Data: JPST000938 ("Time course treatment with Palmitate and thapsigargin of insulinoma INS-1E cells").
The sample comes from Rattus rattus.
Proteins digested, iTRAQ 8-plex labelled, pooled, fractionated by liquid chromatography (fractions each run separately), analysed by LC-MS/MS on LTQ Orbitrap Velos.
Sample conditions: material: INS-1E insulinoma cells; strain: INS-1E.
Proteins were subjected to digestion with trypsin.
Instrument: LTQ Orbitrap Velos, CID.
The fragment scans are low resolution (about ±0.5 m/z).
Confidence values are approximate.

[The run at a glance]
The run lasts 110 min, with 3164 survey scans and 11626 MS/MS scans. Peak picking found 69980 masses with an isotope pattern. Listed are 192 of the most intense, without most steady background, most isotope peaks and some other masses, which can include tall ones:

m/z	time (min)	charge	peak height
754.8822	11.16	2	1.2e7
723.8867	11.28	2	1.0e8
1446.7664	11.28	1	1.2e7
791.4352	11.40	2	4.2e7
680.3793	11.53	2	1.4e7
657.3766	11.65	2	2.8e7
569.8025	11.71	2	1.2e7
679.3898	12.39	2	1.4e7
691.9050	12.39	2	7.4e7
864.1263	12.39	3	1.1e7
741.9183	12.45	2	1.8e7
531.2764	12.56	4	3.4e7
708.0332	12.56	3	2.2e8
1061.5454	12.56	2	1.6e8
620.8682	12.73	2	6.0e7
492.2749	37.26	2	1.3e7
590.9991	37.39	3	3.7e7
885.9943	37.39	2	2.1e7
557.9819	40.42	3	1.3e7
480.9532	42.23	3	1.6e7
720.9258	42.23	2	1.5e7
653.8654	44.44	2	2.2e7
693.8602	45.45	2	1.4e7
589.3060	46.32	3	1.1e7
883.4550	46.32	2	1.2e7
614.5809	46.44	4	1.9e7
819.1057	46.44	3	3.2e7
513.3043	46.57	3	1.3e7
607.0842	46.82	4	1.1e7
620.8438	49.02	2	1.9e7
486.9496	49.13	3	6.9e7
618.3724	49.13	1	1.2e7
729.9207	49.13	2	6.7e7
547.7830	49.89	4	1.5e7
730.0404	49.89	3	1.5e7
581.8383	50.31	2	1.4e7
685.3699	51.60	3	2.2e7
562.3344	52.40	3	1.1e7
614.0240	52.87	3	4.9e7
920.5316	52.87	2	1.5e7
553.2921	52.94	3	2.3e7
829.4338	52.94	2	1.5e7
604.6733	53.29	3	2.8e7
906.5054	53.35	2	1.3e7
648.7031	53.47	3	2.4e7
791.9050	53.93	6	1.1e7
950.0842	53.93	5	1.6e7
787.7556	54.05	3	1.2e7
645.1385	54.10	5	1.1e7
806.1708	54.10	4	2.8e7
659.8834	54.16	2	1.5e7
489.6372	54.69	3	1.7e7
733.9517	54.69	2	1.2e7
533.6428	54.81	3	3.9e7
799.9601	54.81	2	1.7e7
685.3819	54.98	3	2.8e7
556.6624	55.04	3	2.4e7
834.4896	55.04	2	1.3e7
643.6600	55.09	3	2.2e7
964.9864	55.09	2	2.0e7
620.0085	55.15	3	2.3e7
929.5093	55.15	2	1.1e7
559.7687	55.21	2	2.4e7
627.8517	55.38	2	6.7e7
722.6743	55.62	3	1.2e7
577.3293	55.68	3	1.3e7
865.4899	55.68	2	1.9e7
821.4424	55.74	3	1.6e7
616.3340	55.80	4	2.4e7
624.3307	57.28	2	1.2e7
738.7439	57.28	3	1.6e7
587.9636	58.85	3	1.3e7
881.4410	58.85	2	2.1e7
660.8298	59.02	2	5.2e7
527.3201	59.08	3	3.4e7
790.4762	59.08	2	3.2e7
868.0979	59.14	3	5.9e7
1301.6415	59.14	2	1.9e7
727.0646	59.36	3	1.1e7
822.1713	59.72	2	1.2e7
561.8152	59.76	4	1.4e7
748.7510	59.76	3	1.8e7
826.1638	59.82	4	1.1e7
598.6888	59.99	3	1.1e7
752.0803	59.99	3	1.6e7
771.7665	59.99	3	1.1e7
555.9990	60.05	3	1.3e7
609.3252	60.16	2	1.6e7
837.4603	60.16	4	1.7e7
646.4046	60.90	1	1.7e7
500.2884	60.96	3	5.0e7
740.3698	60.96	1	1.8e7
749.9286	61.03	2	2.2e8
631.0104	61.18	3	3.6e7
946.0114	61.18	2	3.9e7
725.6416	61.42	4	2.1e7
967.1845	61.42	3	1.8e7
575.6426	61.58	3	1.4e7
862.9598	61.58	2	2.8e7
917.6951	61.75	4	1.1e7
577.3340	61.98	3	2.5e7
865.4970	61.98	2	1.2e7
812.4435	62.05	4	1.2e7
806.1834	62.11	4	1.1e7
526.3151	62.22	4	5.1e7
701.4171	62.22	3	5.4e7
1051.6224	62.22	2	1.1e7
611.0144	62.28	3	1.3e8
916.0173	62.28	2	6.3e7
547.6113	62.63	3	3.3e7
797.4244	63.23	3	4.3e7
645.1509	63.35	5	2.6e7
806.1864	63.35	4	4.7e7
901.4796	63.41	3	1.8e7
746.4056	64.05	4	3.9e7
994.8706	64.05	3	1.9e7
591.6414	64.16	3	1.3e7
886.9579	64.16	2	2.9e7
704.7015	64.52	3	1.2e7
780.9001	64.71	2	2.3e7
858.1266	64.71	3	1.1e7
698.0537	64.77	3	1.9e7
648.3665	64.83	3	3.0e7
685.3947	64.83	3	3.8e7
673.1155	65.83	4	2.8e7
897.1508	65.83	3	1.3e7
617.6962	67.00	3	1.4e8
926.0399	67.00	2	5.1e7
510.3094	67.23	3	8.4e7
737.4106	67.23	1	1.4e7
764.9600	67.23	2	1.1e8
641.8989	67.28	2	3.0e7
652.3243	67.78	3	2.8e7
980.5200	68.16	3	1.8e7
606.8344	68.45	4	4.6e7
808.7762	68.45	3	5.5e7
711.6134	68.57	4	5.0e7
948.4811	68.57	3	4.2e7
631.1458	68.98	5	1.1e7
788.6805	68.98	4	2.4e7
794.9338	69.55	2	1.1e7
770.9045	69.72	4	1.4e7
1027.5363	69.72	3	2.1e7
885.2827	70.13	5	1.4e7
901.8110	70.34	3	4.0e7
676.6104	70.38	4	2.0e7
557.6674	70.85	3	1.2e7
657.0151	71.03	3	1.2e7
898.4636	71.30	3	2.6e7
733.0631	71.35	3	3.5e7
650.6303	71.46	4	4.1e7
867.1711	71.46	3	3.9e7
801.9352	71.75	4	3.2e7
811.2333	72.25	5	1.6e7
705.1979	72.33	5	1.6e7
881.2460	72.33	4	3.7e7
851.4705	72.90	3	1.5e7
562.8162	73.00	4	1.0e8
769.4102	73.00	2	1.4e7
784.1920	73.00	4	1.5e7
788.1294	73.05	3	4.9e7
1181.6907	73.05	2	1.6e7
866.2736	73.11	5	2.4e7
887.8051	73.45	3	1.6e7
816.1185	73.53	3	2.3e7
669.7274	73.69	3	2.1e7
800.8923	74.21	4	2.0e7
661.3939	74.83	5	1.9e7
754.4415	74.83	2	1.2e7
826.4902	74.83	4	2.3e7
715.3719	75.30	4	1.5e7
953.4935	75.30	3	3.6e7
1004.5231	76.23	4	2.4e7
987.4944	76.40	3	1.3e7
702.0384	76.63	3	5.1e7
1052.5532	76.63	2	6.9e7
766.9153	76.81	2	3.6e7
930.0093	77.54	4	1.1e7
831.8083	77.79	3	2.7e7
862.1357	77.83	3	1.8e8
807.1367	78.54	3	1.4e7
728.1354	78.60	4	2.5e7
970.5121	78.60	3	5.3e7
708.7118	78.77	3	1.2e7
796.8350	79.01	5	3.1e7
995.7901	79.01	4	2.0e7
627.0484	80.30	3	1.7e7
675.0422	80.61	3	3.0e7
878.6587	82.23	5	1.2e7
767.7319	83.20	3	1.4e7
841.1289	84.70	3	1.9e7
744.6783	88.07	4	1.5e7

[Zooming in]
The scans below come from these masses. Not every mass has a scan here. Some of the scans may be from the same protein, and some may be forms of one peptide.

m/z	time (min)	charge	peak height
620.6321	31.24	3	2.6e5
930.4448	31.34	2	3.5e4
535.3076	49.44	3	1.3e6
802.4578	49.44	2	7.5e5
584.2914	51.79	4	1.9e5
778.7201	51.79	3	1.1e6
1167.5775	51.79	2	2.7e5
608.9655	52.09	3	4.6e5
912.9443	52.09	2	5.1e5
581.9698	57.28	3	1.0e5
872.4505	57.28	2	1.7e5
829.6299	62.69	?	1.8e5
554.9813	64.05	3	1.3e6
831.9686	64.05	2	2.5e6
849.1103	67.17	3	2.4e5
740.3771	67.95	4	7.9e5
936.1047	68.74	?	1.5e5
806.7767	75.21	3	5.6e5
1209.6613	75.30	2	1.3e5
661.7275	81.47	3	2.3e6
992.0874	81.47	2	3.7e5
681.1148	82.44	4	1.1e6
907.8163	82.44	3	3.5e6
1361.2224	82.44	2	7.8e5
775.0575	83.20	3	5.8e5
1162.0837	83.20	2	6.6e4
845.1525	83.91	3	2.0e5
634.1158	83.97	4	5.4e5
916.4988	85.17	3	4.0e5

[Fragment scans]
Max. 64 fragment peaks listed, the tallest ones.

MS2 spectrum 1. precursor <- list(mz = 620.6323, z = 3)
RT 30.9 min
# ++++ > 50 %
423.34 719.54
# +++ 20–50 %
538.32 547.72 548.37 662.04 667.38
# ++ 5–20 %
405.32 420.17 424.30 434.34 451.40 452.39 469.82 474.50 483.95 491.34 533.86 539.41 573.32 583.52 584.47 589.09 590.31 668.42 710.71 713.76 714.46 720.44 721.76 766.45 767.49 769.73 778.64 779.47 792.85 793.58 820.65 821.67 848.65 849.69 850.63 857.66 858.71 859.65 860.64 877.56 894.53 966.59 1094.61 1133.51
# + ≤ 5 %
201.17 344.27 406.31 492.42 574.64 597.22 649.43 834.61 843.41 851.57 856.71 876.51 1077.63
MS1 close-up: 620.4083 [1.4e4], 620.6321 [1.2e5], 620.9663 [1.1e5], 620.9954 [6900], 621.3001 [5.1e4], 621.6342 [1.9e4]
Interpretation: (itraq8)-ERC(cam)SEQVEDFTR (very strong)
Source protein: COX assembly mitochondrial protein (Cmc1, A6I3T7, Rattus norvegicus)
Peaks accounted for:
  719.54 b9++
  423.34 y3+
  547.72 b6++
  662.04 b8++
  667.38 y5+
  538.32 y4+
  483.95 b5++
  766.45 y6+
  434.34 b1+
  424.30 y3+ iso1
  539.41 y4+ iso1
  668.42 y5+ iso1
  894.53 y7+
  792.85 b10++
  1094.61 b6+
  405.32 y3-H2O+
  966.59 b5+
  767.49 y6+ iso1
  876.51 y7-H2O+
  649.43 y5-H2O+
  843.41 b11++

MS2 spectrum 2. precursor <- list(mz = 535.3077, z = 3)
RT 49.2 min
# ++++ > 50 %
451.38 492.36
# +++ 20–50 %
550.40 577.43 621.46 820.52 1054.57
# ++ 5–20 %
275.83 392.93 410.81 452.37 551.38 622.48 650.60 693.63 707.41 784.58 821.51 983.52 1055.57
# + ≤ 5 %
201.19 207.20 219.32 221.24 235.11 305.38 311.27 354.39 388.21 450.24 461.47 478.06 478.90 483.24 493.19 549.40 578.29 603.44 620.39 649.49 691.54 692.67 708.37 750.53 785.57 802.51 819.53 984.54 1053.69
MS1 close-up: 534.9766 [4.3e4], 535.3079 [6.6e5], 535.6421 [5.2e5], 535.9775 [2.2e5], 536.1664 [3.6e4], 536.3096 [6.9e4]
Interpretation: (itraq8)-GTDELYAVK(itraq8) (very strong)
Source protein: Protein kinase C beta type (Prkcb, P68403, Rattus norvegicus)
Peaks accounted for:
  451.38 y1+
  492.36 b6++
  550.40 y2+
  820.52 b5+
  577.43 b8++
  621.46 y3+
  1054.57 b7+
  983.52 b6+
  452.37 y1+ iso1
  821.51 b5+ iso1
  707.41 b4+
  1055.57 b7+ iso1
  410.81 b5++
  551.38 y2+ iso1
  392.93 y4++
  275.83 y2++
  622.48 y3+ iso1
  784.58 y4+
  984.54 b6+ iso1
  483.24 b6-H2O++
  802.51 b5-H2O+
  311.27 y3++
  603.44 y3-H2O+
  785.57 y4+ iso1
  708.37 b4+ iso1

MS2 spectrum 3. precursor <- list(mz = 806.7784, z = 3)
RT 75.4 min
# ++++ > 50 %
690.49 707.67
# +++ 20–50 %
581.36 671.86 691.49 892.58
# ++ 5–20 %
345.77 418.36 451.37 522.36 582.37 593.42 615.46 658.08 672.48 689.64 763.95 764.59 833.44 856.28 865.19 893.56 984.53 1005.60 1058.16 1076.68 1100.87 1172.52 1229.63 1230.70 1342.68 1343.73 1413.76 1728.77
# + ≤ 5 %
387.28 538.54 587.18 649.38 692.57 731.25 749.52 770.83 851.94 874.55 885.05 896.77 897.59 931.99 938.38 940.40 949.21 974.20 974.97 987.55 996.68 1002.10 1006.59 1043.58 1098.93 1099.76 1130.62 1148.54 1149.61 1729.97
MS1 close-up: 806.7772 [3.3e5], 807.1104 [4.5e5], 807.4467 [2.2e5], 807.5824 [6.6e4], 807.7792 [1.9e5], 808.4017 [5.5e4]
Interpretation: (itraq8)-LYPAFM(ox)EGIALSDPAAK(itraq8) (very strong)
Source protein: Active breakpoint cluster region-related protein (Abr, A0A0G2JTR4, Rattus norvegicus)
Peaks accounted for:
  690.49 y4+
  707.67 b10++
  892.58 y6+
  671.86 b9++
  581.36 b2+
  691.49 y4+ iso1
  615.46 b8++
  672.48 y4-H2O+
  1229.63 b8+
  451.37 y1+
  763.95 b11++
  893.56 y6+ iso1
  1342.68 b9+
  522.36 y2+
  865.19 b13++
  1005.60 y7+
  418.36 b1+
  1728.77 b13+
  345.77 y4++
  593.42 y3+
  582.37 b2+ iso1
  1172.52 b7+
  1230.70 b8+ iso1
  984.53 b16++
  1413.76 b10+
  1343.73 b9+ iso1
  1076.68 y8+
  1729.97 b13+ iso1
  1043.58 b6+
  987.55 y7-H2O+
  949.21 b15++
  749.52 b4+
  1006.59 y7+ iso1
  874.55 y6-H2O+

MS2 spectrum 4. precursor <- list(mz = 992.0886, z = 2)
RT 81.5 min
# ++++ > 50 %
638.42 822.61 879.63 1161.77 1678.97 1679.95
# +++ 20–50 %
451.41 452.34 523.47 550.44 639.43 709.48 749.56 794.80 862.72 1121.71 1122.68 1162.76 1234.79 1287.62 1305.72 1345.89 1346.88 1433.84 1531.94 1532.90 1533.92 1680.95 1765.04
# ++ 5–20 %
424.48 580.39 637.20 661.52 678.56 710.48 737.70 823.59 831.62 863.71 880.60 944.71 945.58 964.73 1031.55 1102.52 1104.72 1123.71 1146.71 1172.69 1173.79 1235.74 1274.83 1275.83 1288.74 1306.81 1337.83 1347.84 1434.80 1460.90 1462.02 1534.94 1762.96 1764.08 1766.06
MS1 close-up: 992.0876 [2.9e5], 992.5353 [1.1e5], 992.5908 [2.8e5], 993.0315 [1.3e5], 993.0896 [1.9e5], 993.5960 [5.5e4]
Interpretation: (itraq8)-FADALGLELAQVK(itraq8) (very strong)
Source protein: Protein phosphatase 1 regulatory subunit (Ppp1r3d, D3ZZ26, Rattus norvegicus)
Peaks accounted for:
  638.42 b3+
  879.63 b6+
  822.61 b5+
  1161.77 y8+
  1345.89 y10+
  451.41 y1+
  709.48 b4+
  1121.71 b8+
  1532.90 b12+
  862.72 y5+
  1234.79 b9+
  1305.72 b10+
  1533.92 b12+ iso1
  1162.76 y8+ iso1
  1433.84 b11+
  749.56 y4+
  1346.88 y10+ iso1
  639.43 b3+ iso1
  1122.68 b8+ iso1
  1531.94 y12+
  550.44 y2+
  523.47 b2+
  1274.83 y9+
  1235.74 b9+ iso1
  880.60 b6+ iso1
  661.52 y3-NH3+
  710.48 b4+ iso1
  1306.81 b10+ iso1
  1434.80 b11+ iso1
  1104.72 y7+
  823.59 b5+ iso1
  1460.90 y11+
  1462.02 y11+ iso1
  1275.83 y9+ iso1
  863.71 y5+ iso1
  424.48 a1+
  678.56 y3+

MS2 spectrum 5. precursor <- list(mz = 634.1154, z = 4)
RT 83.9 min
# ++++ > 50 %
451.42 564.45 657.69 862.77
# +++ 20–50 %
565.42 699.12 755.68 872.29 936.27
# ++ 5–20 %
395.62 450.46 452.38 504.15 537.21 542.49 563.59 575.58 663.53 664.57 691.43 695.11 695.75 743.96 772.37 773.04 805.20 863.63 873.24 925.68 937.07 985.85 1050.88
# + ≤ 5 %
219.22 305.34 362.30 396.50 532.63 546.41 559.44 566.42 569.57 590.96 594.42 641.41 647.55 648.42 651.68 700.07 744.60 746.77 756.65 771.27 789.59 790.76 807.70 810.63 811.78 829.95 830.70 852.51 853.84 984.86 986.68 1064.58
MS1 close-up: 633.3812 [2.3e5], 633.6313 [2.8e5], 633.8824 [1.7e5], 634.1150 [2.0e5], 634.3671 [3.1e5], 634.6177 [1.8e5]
Interpretation: (itraq8)-ARPPEDLPSEIVDFVLK(itraq8) (very strong)
Source protein: Histone-lysine N-methyltransferase 2B (Kmt2b, A0A0G2K1E3, Rattus norvegicus)
Peaks accounted for:
  564.45 y2+
  862.77 b13++
  451.42 y1+
  699.12 b10++
  755.68 b11++
  936.27 b14++
  565.42 y2+ iso1
  805.20 b12++
  663.53 y3+
  985.85 b15++
  452.38 y1+ iso1
  542.49 b7++
  925.68 y5+
  664.57 y3+ iso1
  810.63 y4+
  590.96 b8++
  546.41 y2-H2O+
  811.78 y4+ iso1

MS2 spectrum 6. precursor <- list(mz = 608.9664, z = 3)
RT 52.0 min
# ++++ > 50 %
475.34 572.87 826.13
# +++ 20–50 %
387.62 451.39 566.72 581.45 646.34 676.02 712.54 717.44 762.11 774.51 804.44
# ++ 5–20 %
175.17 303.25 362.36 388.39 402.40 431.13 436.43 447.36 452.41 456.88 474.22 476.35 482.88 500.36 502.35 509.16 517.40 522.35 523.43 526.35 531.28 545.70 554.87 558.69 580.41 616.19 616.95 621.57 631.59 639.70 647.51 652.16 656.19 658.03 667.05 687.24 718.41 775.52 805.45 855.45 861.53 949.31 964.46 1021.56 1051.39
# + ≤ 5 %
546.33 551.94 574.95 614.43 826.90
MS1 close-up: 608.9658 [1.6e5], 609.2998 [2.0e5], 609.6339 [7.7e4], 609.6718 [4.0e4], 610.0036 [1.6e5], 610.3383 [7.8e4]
Interpretation: (itraq8)-GLPW(ox)SC(cam)SADEVQR (weak); alternatively (itraq8)-GLP(ox)WSC(cam)SADEVQR (very weak)
These differ only in where the modification sits.
Source protein: Heterogeneous nuclear ribonucleoprotein H (Hnrnph1, Q8VHV7, Rattus norvegicus), if the peptide is right
Peaks accounted for (first sequence):
  475.34 b2+
  826.13 b12++
  762.11 b11++
  646.34 y5+
  676.02 y11++
  712.54 b10++
  581.45 b8-H2O++
  804.44 y7+
  717.44 y6+
  774.51 b4+
  667.05 y11-H2O++
  402.40 y3+
  303.25 y2+
  647.51 y5+ iso1
  526.35 y9++
  531.28 y4+
  502.35 b6-H2O++
  476.35 b2+ iso1
  861.53 b5+
  805.45 y7+ iso1
  482.88 y8++
  1051.39 y9+
  718.41 y6+ iso1
  554.87 b7++
  775.52 b4+ iso1
  517.40 y9-H2O++
  362.36 b1+
  175.17 y1+
  1021.56 b6+
  447.36 a2+
  964.46 y8+

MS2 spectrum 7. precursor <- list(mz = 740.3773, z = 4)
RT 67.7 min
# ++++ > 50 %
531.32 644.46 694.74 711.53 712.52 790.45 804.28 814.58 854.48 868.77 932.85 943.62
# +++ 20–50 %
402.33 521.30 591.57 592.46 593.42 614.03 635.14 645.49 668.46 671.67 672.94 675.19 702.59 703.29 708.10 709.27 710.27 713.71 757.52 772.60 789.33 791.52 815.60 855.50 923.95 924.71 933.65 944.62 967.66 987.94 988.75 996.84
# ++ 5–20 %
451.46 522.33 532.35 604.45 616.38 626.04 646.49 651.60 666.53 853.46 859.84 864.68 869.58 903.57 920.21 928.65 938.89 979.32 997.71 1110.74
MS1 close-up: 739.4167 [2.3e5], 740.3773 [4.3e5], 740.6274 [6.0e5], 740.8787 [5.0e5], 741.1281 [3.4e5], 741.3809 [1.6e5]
Interpretation: (itraq8)-SEM(ox)ADLQQEHQREIEGLLENIR (very strong)
Source protein: Kinesin-like protein (Kif3a, A0A8I6AP89, Rattus norvegicus)
Peaks accounted for:
  854.48 b5+
  932.85 y15++
  814.58 y7+
  943.62 y8+
  644.46 y5+
  868.77 y14++
  804.28 y13++
  531.32 y4+
  702.59 y17+++
  996.84 y16++
  815.60 y7+ iso1
  855.50 b5+ iso1
  521.30 b2+
  668.46 b3+
  645.49 y5+ iso1
  944.62 y8+ iso1
  671.67 y11++
  757.52 y6+
  402.33 y3+
  967.66 b6+
  532.35 y4+ iso1
  1110.74 y18++

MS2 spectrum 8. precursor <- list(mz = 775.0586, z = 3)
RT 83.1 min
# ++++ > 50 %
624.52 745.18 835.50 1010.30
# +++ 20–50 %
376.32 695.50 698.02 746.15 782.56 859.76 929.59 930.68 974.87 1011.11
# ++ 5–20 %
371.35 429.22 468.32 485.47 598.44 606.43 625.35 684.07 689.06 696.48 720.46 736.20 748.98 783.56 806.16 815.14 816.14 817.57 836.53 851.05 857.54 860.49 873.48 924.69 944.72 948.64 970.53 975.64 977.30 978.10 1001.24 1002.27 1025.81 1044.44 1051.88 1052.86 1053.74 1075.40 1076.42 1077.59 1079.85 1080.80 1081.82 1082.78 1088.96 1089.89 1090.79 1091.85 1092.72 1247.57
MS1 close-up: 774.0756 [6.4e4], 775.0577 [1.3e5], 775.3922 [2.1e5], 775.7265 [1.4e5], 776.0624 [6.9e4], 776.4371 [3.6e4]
Interpretation: (itraq8)-ATENDIYNFFSPLNPVR with a sodium ion in place of a proton (+21.982 Da); the site is not settled (strong)
Source protein: Heterogeneous nuclear ribonucleoprotein H (Hnrnph1, Q8VHV7, Rattus norvegicus) (or a close relative)
Peaks accounted for:
  624.52 b8++
  695.50 y6+
  974.87 y16++
  929.59 y8+
  782.56 y7+
  698.02 b9++
  930.68 y8+ iso1
  859.76 y14++
  376.32 b1+
  696.48 y6+ iso1
  977.30 b14++
  815.14 b11++
  783.56 y7+ iso1
  1247.57 b8+
  1075.40 b16++
  806.16 b11-H2O++
  606.43 b3+
  485.47 y4+
  371.35 y3+
  598.44 y5+
  970.53 b6+
  689.06 b9-H2O++
  1025.81 b15++
  468.32 y4-NH3+
  857.54 b5+
  720.46 b4+

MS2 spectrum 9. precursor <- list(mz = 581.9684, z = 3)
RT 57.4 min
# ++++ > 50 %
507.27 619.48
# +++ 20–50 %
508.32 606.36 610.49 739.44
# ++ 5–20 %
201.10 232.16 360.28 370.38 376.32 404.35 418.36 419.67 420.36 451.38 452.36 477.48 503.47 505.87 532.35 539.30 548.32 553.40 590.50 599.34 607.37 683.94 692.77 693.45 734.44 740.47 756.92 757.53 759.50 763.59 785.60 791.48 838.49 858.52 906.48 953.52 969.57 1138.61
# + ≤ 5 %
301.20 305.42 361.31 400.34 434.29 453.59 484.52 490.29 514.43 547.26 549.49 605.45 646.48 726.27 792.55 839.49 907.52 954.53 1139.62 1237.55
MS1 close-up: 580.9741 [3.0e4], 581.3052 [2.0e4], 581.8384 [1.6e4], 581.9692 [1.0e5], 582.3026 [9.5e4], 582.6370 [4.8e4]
Interpretation: (itraq8)-AYAEVDGQVFQGR (very strong)
Source protein: RNA binding motif protein 19 (Rbm19, A0ABK0LLW4, Rattus norvegicus)
Peaks accounted for:
  619.48 b9++
  507.27 y4+
  739.44 b4+
  606.36 y5+
  610.49 b9-H2O++ or b3+
  508.32 y4+ iso1
  360.28 y3+
  692.77 b10++
  539.30 b2+
  838.49 b5+
  232.16 y2+
  1138.61 b8+
  906.48 y8+
  376.32 b1+
  505.87 b7++
  756.92 b11++
  791.48 y7+
  953.52 b6+
  740.47 b4+ iso1
  607.37 y5+ iso1
  503.47 y9++
  785.60 b12++
  477.48 b6++
  683.94 b10-H2O++
  734.44 y6+
  839.49 b5+ iso1
  490.29 y4-NH3+
  907.52 y8+ iso1
  1139.62 b8+ iso1
  1237.55 b9+
  792.55 y7+ iso1
  954.53 b6+ iso1
  361.31 y3+ iso1

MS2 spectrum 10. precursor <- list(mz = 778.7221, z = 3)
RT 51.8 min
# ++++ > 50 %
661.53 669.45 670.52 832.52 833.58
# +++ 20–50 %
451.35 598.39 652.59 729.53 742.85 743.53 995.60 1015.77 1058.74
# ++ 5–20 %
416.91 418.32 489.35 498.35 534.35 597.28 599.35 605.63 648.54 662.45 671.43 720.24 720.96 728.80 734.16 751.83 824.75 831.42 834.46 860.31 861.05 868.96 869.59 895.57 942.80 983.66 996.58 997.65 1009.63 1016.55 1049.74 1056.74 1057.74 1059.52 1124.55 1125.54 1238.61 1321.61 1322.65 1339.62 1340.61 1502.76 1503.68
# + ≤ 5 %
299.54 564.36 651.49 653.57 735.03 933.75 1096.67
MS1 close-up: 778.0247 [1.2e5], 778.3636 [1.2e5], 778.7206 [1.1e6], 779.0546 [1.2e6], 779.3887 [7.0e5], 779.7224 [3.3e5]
Interpretation: (itraq8)-LAYNENDNTYYAM(ox)K(itraq8) (very strong)
Source protein: Calcium/calmodulin-dependent protein kinase kinase 2 (Camkk2, O88831, Rattus norvegicus)
Peaks accounted for:
  670.52 b9++
  832.52 y4+
  669.45 y3+
  661.53 b9-H2O++
  598.39 y2+
  742.85 b10-H2O++
  451.35 y1+
  995.60 y5+
  416.91 y4++
  1502.76 b10+
  418.32 b1+
  599.35 y2+ iso1
  489.35 b2+
  1340.61 b9+ iso1
  1339.62 b9+
  1238.61 b8+
  1124.55 b7+
  996.58 y5+ iso1
  1503.68 b10+ iso1
  895.57 b5+
  720.24 y9++
  1009.63 b6+
  751.83 b10++
  498.35 y5++
  1125.54 b7+ iso1
  868.96 b12++
  1096.67 y6+
  651.49 y3-H2O+

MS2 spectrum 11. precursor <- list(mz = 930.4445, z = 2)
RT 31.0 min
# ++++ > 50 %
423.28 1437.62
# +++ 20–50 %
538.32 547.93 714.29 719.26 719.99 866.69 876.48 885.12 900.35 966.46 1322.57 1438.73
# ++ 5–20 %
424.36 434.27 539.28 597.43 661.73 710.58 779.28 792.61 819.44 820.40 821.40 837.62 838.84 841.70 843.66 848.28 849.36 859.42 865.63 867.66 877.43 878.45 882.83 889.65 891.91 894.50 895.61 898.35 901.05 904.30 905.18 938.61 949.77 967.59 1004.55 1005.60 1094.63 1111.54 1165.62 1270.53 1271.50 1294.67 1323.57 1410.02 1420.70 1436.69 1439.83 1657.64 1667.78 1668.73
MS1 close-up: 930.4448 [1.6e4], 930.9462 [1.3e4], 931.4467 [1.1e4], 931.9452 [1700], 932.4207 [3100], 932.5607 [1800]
The same neutral mass as scan 1, in a different charge state and at about the same time. The peaks in common include that scan's b1+, b5+, b6+, b6++, y3+, y4+ and y7+.
Interpretation: (itraq8)-ERC(cam)SEQVEDFTR (very strong)
Source protein: COX assembly mitochondrial protein (Cmc1, A6I3T7, Rattus norvegicus)
Peaks accounted for:
  1437.62 b9+
  423.28 y3+
  1438.73 b9+ iso1
  538.32 y4+
  966.46 b5+
  1322.57 b8+
  714.29 y11++
  547.93 b6++
  894.50 y7+
  1323.57 b8+ iso1
  1270.53 y10+
  819.44 b4-H2O+
  1094.63 b6+
  424.36 y3+ iso1
  597.43 b7++
  967.59 b5+ iso1
  1165.62 a7+
  434.27 b1+
  895.61 y7+ iso1
  1271.50 y10+ iso1
  1294.67 a8+
  539.28 y4+ iso1
  1420.70 b9-NH3+
  1667.78 b11-H2O+

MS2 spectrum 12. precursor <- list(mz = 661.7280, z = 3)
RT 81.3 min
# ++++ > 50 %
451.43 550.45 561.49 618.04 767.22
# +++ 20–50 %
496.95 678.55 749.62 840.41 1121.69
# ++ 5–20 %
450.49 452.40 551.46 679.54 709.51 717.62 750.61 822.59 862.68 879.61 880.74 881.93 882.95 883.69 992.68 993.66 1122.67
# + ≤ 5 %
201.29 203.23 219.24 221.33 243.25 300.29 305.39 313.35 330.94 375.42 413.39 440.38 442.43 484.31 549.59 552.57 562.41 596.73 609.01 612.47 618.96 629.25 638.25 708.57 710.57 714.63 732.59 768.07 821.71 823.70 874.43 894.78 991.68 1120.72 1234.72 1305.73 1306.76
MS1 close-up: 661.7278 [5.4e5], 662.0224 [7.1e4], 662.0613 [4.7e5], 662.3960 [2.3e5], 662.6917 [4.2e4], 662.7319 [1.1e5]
The same neutral mass as scan 4, in a different charge state and at about the same time. Recurring here: scan 4's b8+, b9+, b10+, y1+, y2+, y3+, y4+ and y5+.
Interpretation: (itraq8)-FADALGLELAQVK(itraq8) (very strong)
Source protein: Protein phosphatase 1 regulatory subunit (Ppp1r3d, D3ZZ26, Rattus norvegicus)
Peaks accounted for:
  451.43 y1+
  767.22 b12++
  618.04 b9++
  561.49 b8++
  550.45 y2+
  1121.69 b8+
  678.55 y3+
  749.62 y4+
  879.61 b6+
  822.59 b5+
  992.68 b7+
  1122.67 b8+ iso1
  717.62 b11++
  551.46 y2+ iso1
  880.74 b6+ iso1
  679.54 y3+ iso1
  993.66 b7+ iso1
  709.51 b4+
  750.61 y4+ iso1
  862.68 y5+
  823.70 b5+ iso1
  732.59 y4-NH3+
  1305.73 b10+
  440.38 b6++
  1234.72 b9+
  1306.76 b10+ iso1
  991.68 y6+
  609.01 b9-H2O++
  710.57 b4+ iso1

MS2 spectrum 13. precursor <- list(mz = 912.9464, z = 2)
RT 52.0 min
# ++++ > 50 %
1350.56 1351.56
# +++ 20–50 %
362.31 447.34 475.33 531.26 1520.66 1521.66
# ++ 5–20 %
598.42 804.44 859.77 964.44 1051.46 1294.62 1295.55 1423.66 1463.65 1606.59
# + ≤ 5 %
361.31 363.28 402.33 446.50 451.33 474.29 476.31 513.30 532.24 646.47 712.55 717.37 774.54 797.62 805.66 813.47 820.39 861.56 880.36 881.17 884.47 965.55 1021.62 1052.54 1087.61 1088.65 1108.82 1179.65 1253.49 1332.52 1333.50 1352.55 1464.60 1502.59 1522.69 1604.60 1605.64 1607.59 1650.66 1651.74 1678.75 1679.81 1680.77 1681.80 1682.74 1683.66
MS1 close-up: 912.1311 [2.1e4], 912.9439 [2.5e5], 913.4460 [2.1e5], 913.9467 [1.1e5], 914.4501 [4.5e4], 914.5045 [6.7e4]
Interpretation: (itraq8)-GLPW(ox)SC(cam)SADEVQR (strong); alternatively (itraq8)-GLP(ox)WSC(cam)SADEVQR (very weak)
These differ only in where the modification sits.
Source protein: Heterogeneous nuclear ribonucleoprotein H (Hnrnph1, Q8VHV7, Rattus norvegicus)
Peaks accounted for (first sequence):
  1350.56 y11+
  1351.56 y11+ iso1
  475.33 b2+
  362.31 b1+
  531.26 y4+
  447.34 a2+
  1294.62 b9+
  1051.46 y9+
  1295.55 b9+ iso1
  804.44 y7+
  1463.65 y12+
  964.44 y8+
  1423.66 b10+
  1333.50 y11-NH3+
  774.54 b4+
  646.47 y5+
  402.33 y3+
  532.24 y4+ iso1
  476.31 b2+ iso1
  1464.60 y12+ iso1
  1052.54 y9+ iso1
  1253.49 y10+
  1332.52 y11-H2O+
  1522.69 b11+
  1650.66 b12+
  1179.65 b8+
  717.37 y6+
  363.28 b1+ iso1
  1651.74 b12+ iso1
  1021.62 b6+
  513.30 y4-H2O+
  965.55 y8+ iso1
  861.56 b5+

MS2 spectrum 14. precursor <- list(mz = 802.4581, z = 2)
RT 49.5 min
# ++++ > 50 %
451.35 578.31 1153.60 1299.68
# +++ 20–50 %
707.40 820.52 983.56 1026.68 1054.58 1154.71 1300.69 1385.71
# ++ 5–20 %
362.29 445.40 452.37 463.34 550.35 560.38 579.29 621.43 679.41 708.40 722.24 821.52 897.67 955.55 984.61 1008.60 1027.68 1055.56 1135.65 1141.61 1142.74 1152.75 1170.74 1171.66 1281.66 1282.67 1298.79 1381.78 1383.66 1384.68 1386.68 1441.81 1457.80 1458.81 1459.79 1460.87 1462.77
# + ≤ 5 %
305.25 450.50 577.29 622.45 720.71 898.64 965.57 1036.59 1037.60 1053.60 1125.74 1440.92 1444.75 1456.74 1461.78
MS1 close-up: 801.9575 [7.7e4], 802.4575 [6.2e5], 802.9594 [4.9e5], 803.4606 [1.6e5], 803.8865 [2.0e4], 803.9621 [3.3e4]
The same neutral mass as scan 2, in a different charge state and at about the same time. Shared peaks include that scan's b4+, b5+, b6+, b7+, y1+ and y3+.
Interpretation: (itraq8)-GTDELYAVK(itraq8) (very strong)
Source protein: Protein kinase C beta type (Prkcb, P68403, Rattus norvegicus)
Peaks accounted for:
  578.31 b3+
  1153.60 b8+
  451.35 y1+
  1054.58 b7+
  1026.68 y6+
  983.56 b6+
  707.40 b4+
  820.52 b5+
  1154.71 b8+ iso1
  550.35 a3+ or y2+
  1055.56 b7+ iso1
  621.43 y3+
  897.67 y5+
  1027.68 y6+ iso1
  579.29 b3+ iso1
  984.61 b6+ iso1
  821.52 b5+ iso1
  1141.61 y7+
  362.29 b1+
  955.55 a6+
  445.40 b2-H2O+
  708.40 b4+ iso1
  560.38 b3-H2O+
  452.37 y1+ iso1
  1142.74 y7+ iso1
  1008.60 y6-H2O+
  679.41 a4+
  1135.65 b8-H2O+
  463.34 b2+
  898.64 y5+ iso1
  965.57 b6-H2O+
  622.45 y3+ iso1
  1036.59 b7-H2O+
  1125.74 a8+

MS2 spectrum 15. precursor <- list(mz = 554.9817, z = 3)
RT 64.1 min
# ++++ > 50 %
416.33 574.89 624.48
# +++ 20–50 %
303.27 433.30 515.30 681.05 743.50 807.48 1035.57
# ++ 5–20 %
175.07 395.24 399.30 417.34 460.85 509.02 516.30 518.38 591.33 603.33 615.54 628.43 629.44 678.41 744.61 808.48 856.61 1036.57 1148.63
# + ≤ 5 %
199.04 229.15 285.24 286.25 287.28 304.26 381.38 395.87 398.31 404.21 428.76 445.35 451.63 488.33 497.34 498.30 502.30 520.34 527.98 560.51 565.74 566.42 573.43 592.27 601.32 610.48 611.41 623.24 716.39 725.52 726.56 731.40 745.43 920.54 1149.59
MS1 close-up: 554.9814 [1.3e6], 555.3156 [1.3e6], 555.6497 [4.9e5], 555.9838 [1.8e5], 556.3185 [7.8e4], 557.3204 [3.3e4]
Interpretation: (itraq8)-QSASELDLVLQR (very strong)
Source protein: Vesicle transport protein USE1 (Use1, A0A8I6A1D9, Rattus norvegicus)
Peaks accounted for:
  624.48 b9++
  416.33 y3+
  574.89 b8++
  515.30 y4+
  681.05 b10++
  743.50 y6+
  303.27 y2+
  807.48 b5+
  1035.57 b7+
  433.30 b1+
  518.38 b7++
  628.43 y5+
  591.33 b3+
  417.34 y3+ iso1
  460.85 b6++
  744.61 y6+ iso1
  1148.63 b8+
  856.61 y7+
  516.30 y4+ iso1
  1036.57 b7+ iso1
  808.48 b5+ iso1
  678.41 b4+
  399.30 y3-NH3+
  629.44 y5+ iso1
  175.07 y1+
  498.30 y4-NH3+
  610.48 y5-H2O+
  520.34 b2+
  398.31 y3-H2O+
  502.30 b2-H2O+
  920.54 b6+
  1149.59 b8+ iso1
  497.34 y4-H2O+
  592.27 b3+ iso1
  285.24 y2-H2O+
  428.76 y7++

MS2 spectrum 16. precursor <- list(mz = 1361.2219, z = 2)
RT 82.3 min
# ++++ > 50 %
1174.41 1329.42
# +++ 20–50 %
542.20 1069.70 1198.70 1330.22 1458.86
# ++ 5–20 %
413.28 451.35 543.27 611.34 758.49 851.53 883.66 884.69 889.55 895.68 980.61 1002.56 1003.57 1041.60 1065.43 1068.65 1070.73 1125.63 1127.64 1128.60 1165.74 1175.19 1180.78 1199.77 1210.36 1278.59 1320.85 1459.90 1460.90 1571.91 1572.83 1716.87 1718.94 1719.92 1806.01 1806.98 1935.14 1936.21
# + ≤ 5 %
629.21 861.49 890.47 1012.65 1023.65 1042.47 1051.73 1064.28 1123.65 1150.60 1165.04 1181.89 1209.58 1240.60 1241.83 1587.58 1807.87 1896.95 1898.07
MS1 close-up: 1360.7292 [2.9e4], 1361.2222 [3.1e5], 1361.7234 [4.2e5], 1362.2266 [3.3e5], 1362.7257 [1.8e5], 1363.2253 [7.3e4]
Interpretation: (ac)-M(ox)NAPPAFESFLLFEGEK(itraq8)K(itraq8) (very strong)
Source protein: Polymerase (RNA) II (DNA directed) polypeptide J (Predicted) (Polr2j, A6J085, Rattus norvegicus)
Peaks accounted for:
  1174.41 y15++
  1069.70 y4+
  1458.86 y7+
  1198.70 y5+
  883.66 y2+
  1806.01 y10+
  1571.91 y8+
  1806.98 y10+ iso1
  1459.90 y7+ iso1
  1070.73 y4+ iso1
  1199.77 y5+ iso1
  1718.94 y9+
  1572.83 y8+ iso1
  1936.21 y11+ iso1
  1935.14 y11+
  1041.60 y12++
  451.35 y1+
  1180.78 y5-H2O+
  1125.63 y14++
  1719.92 y9+ iso1
  884.69 y2+ iso1
  1209.58 y16++
  1012.65 y3+
  1150.60 b10+
  1181.89 y5-H2O+ iso1
  1051.73 y4-H2O+

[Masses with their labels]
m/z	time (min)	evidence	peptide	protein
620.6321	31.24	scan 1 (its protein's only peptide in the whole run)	(itraq8)-ERC(cam)SEQVEDFTR	Cmc1 (rests on one peptide)
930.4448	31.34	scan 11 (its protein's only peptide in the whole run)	(itraq8)-ERC(cam)SEQVEDFTR	Cmc1 (rests on one peptide)
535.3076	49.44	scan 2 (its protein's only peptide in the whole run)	(itraq8)-GTDELYAVK(itraq8)	Prkcb (rests on one peptide)
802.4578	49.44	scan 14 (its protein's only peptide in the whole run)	(itraq8)-GTDELYAVK(itraq8)	Prkcb (rests on one peptide)
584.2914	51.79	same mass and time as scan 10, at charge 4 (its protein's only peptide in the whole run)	(itraq8)-LAYNENDNTYYAM(ox)K(itraq8)	Camkk2 (rests on one peptide)
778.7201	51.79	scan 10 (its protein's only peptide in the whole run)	(itraq8)-LAYNENDNTYYAM(ox)K(itraq8)	Camkk2 (rests on one peptide)
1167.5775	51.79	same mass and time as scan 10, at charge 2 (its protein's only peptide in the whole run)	(itraq8)-LAYNENDNTYYAM(ox)K(itraq8)	Camkk2 (rests on one peptide)
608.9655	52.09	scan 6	(itraq8)-GLPW(ox)SC(cam)SADEVQR (only a guess)	Hnrnph1, if the peptide is right
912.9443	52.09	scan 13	(itraq8)-GLPW(ox)SC(cam)SADEVQR (site uncertain)	Hnrnph1
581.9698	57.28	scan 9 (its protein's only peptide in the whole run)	(itraq8)-AYAEVDGQVFQGR	Rbm19 (rests on one peptide)
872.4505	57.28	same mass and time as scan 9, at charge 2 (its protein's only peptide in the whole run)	(itraq8)-AYAEVDGQVFQGR	Rbm19 (rests on one peptide)
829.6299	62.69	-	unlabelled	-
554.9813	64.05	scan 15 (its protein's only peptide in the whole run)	(itraq8)-QSASELDLVLQR	Use1 (rests on one peptide)
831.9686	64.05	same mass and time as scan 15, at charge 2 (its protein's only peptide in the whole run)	(itraq8)-QSASELDLVLQR	Use1 (rests on one peptide)
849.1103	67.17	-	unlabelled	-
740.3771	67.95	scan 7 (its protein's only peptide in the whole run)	(itraq8)-SEM(ox)ADLQQEHQREIEGLLENIR	Kif3a (rests on one peptide)
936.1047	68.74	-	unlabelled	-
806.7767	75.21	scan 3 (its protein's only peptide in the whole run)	(itraq8)-LYPAFM(ox)EGIALSDPAAK(itraq8)	Abr (rests on one peptide)
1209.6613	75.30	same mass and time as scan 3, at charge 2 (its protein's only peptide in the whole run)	(itraq8)-LYPAFM(ox)EGIALSDPAAK(itraq8)	Abr (rests on one peptide)
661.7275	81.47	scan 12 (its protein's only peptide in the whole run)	(itraq8)-FADALGLELAQVK(itraq8)	Ppp1r3d (rests on one peptide)
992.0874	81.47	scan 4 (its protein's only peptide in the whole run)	(itraq8)-FADALGLELAQVK(itraq8)	Ppp1r3d (rests on one peptide)
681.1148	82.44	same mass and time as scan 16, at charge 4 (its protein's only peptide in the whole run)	(ac)-M(ox)NAPPAFESFLLFEGEK(itraq8)K(itraq8)	Polr2j (rests on one peptide)
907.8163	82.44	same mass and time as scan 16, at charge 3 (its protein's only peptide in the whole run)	(ac)-M(ox)NAPPAFESFLLFEGEK(itraq8)K(itraq8)	Polr2j (rests on one peptide)
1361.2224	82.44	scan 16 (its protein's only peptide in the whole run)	(ac)-M(ox)NAPPAFESFLLFEGEK(itraq8)K(itraq8)	Polr2j (rests on one peptide)
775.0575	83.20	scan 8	(itraq8)-ATENDIYNFFSPLNPVR and a sodium ion in place of a proton (+21.982 Da), position not fixed by the fragments	Hnrnph1 (or a close relative)
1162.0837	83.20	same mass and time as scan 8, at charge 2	(itraq8)-ATENDIYNFFSPLNPVR + a sodium ion in place of a proton (+21.982 Da) (site open)	Hnrnph1 (or a close relative)
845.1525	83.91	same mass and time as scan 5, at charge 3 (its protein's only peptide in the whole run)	(itraq8)-ARPPEDLPSEIVDFVLK(itraq8)	Kmt2b (rests on one peptide)
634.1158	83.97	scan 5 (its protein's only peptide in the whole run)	(itraq8)-ARPPEDLPSEIVDFVLK(itraq8)	Kmt2b (rests on one peptide)
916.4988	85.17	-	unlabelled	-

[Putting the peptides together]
- Scans 8 and 13: 2 peptides of Heterogeneous nuclear ribonucleoprotein H (Hnrnph1, Q8VHV7, Rattus norvegicus). These scans cover residues 17-29 and 300-316 of its 449 residues. 1 of the peptides could also come from a close relative. Scan 6 may belong here too.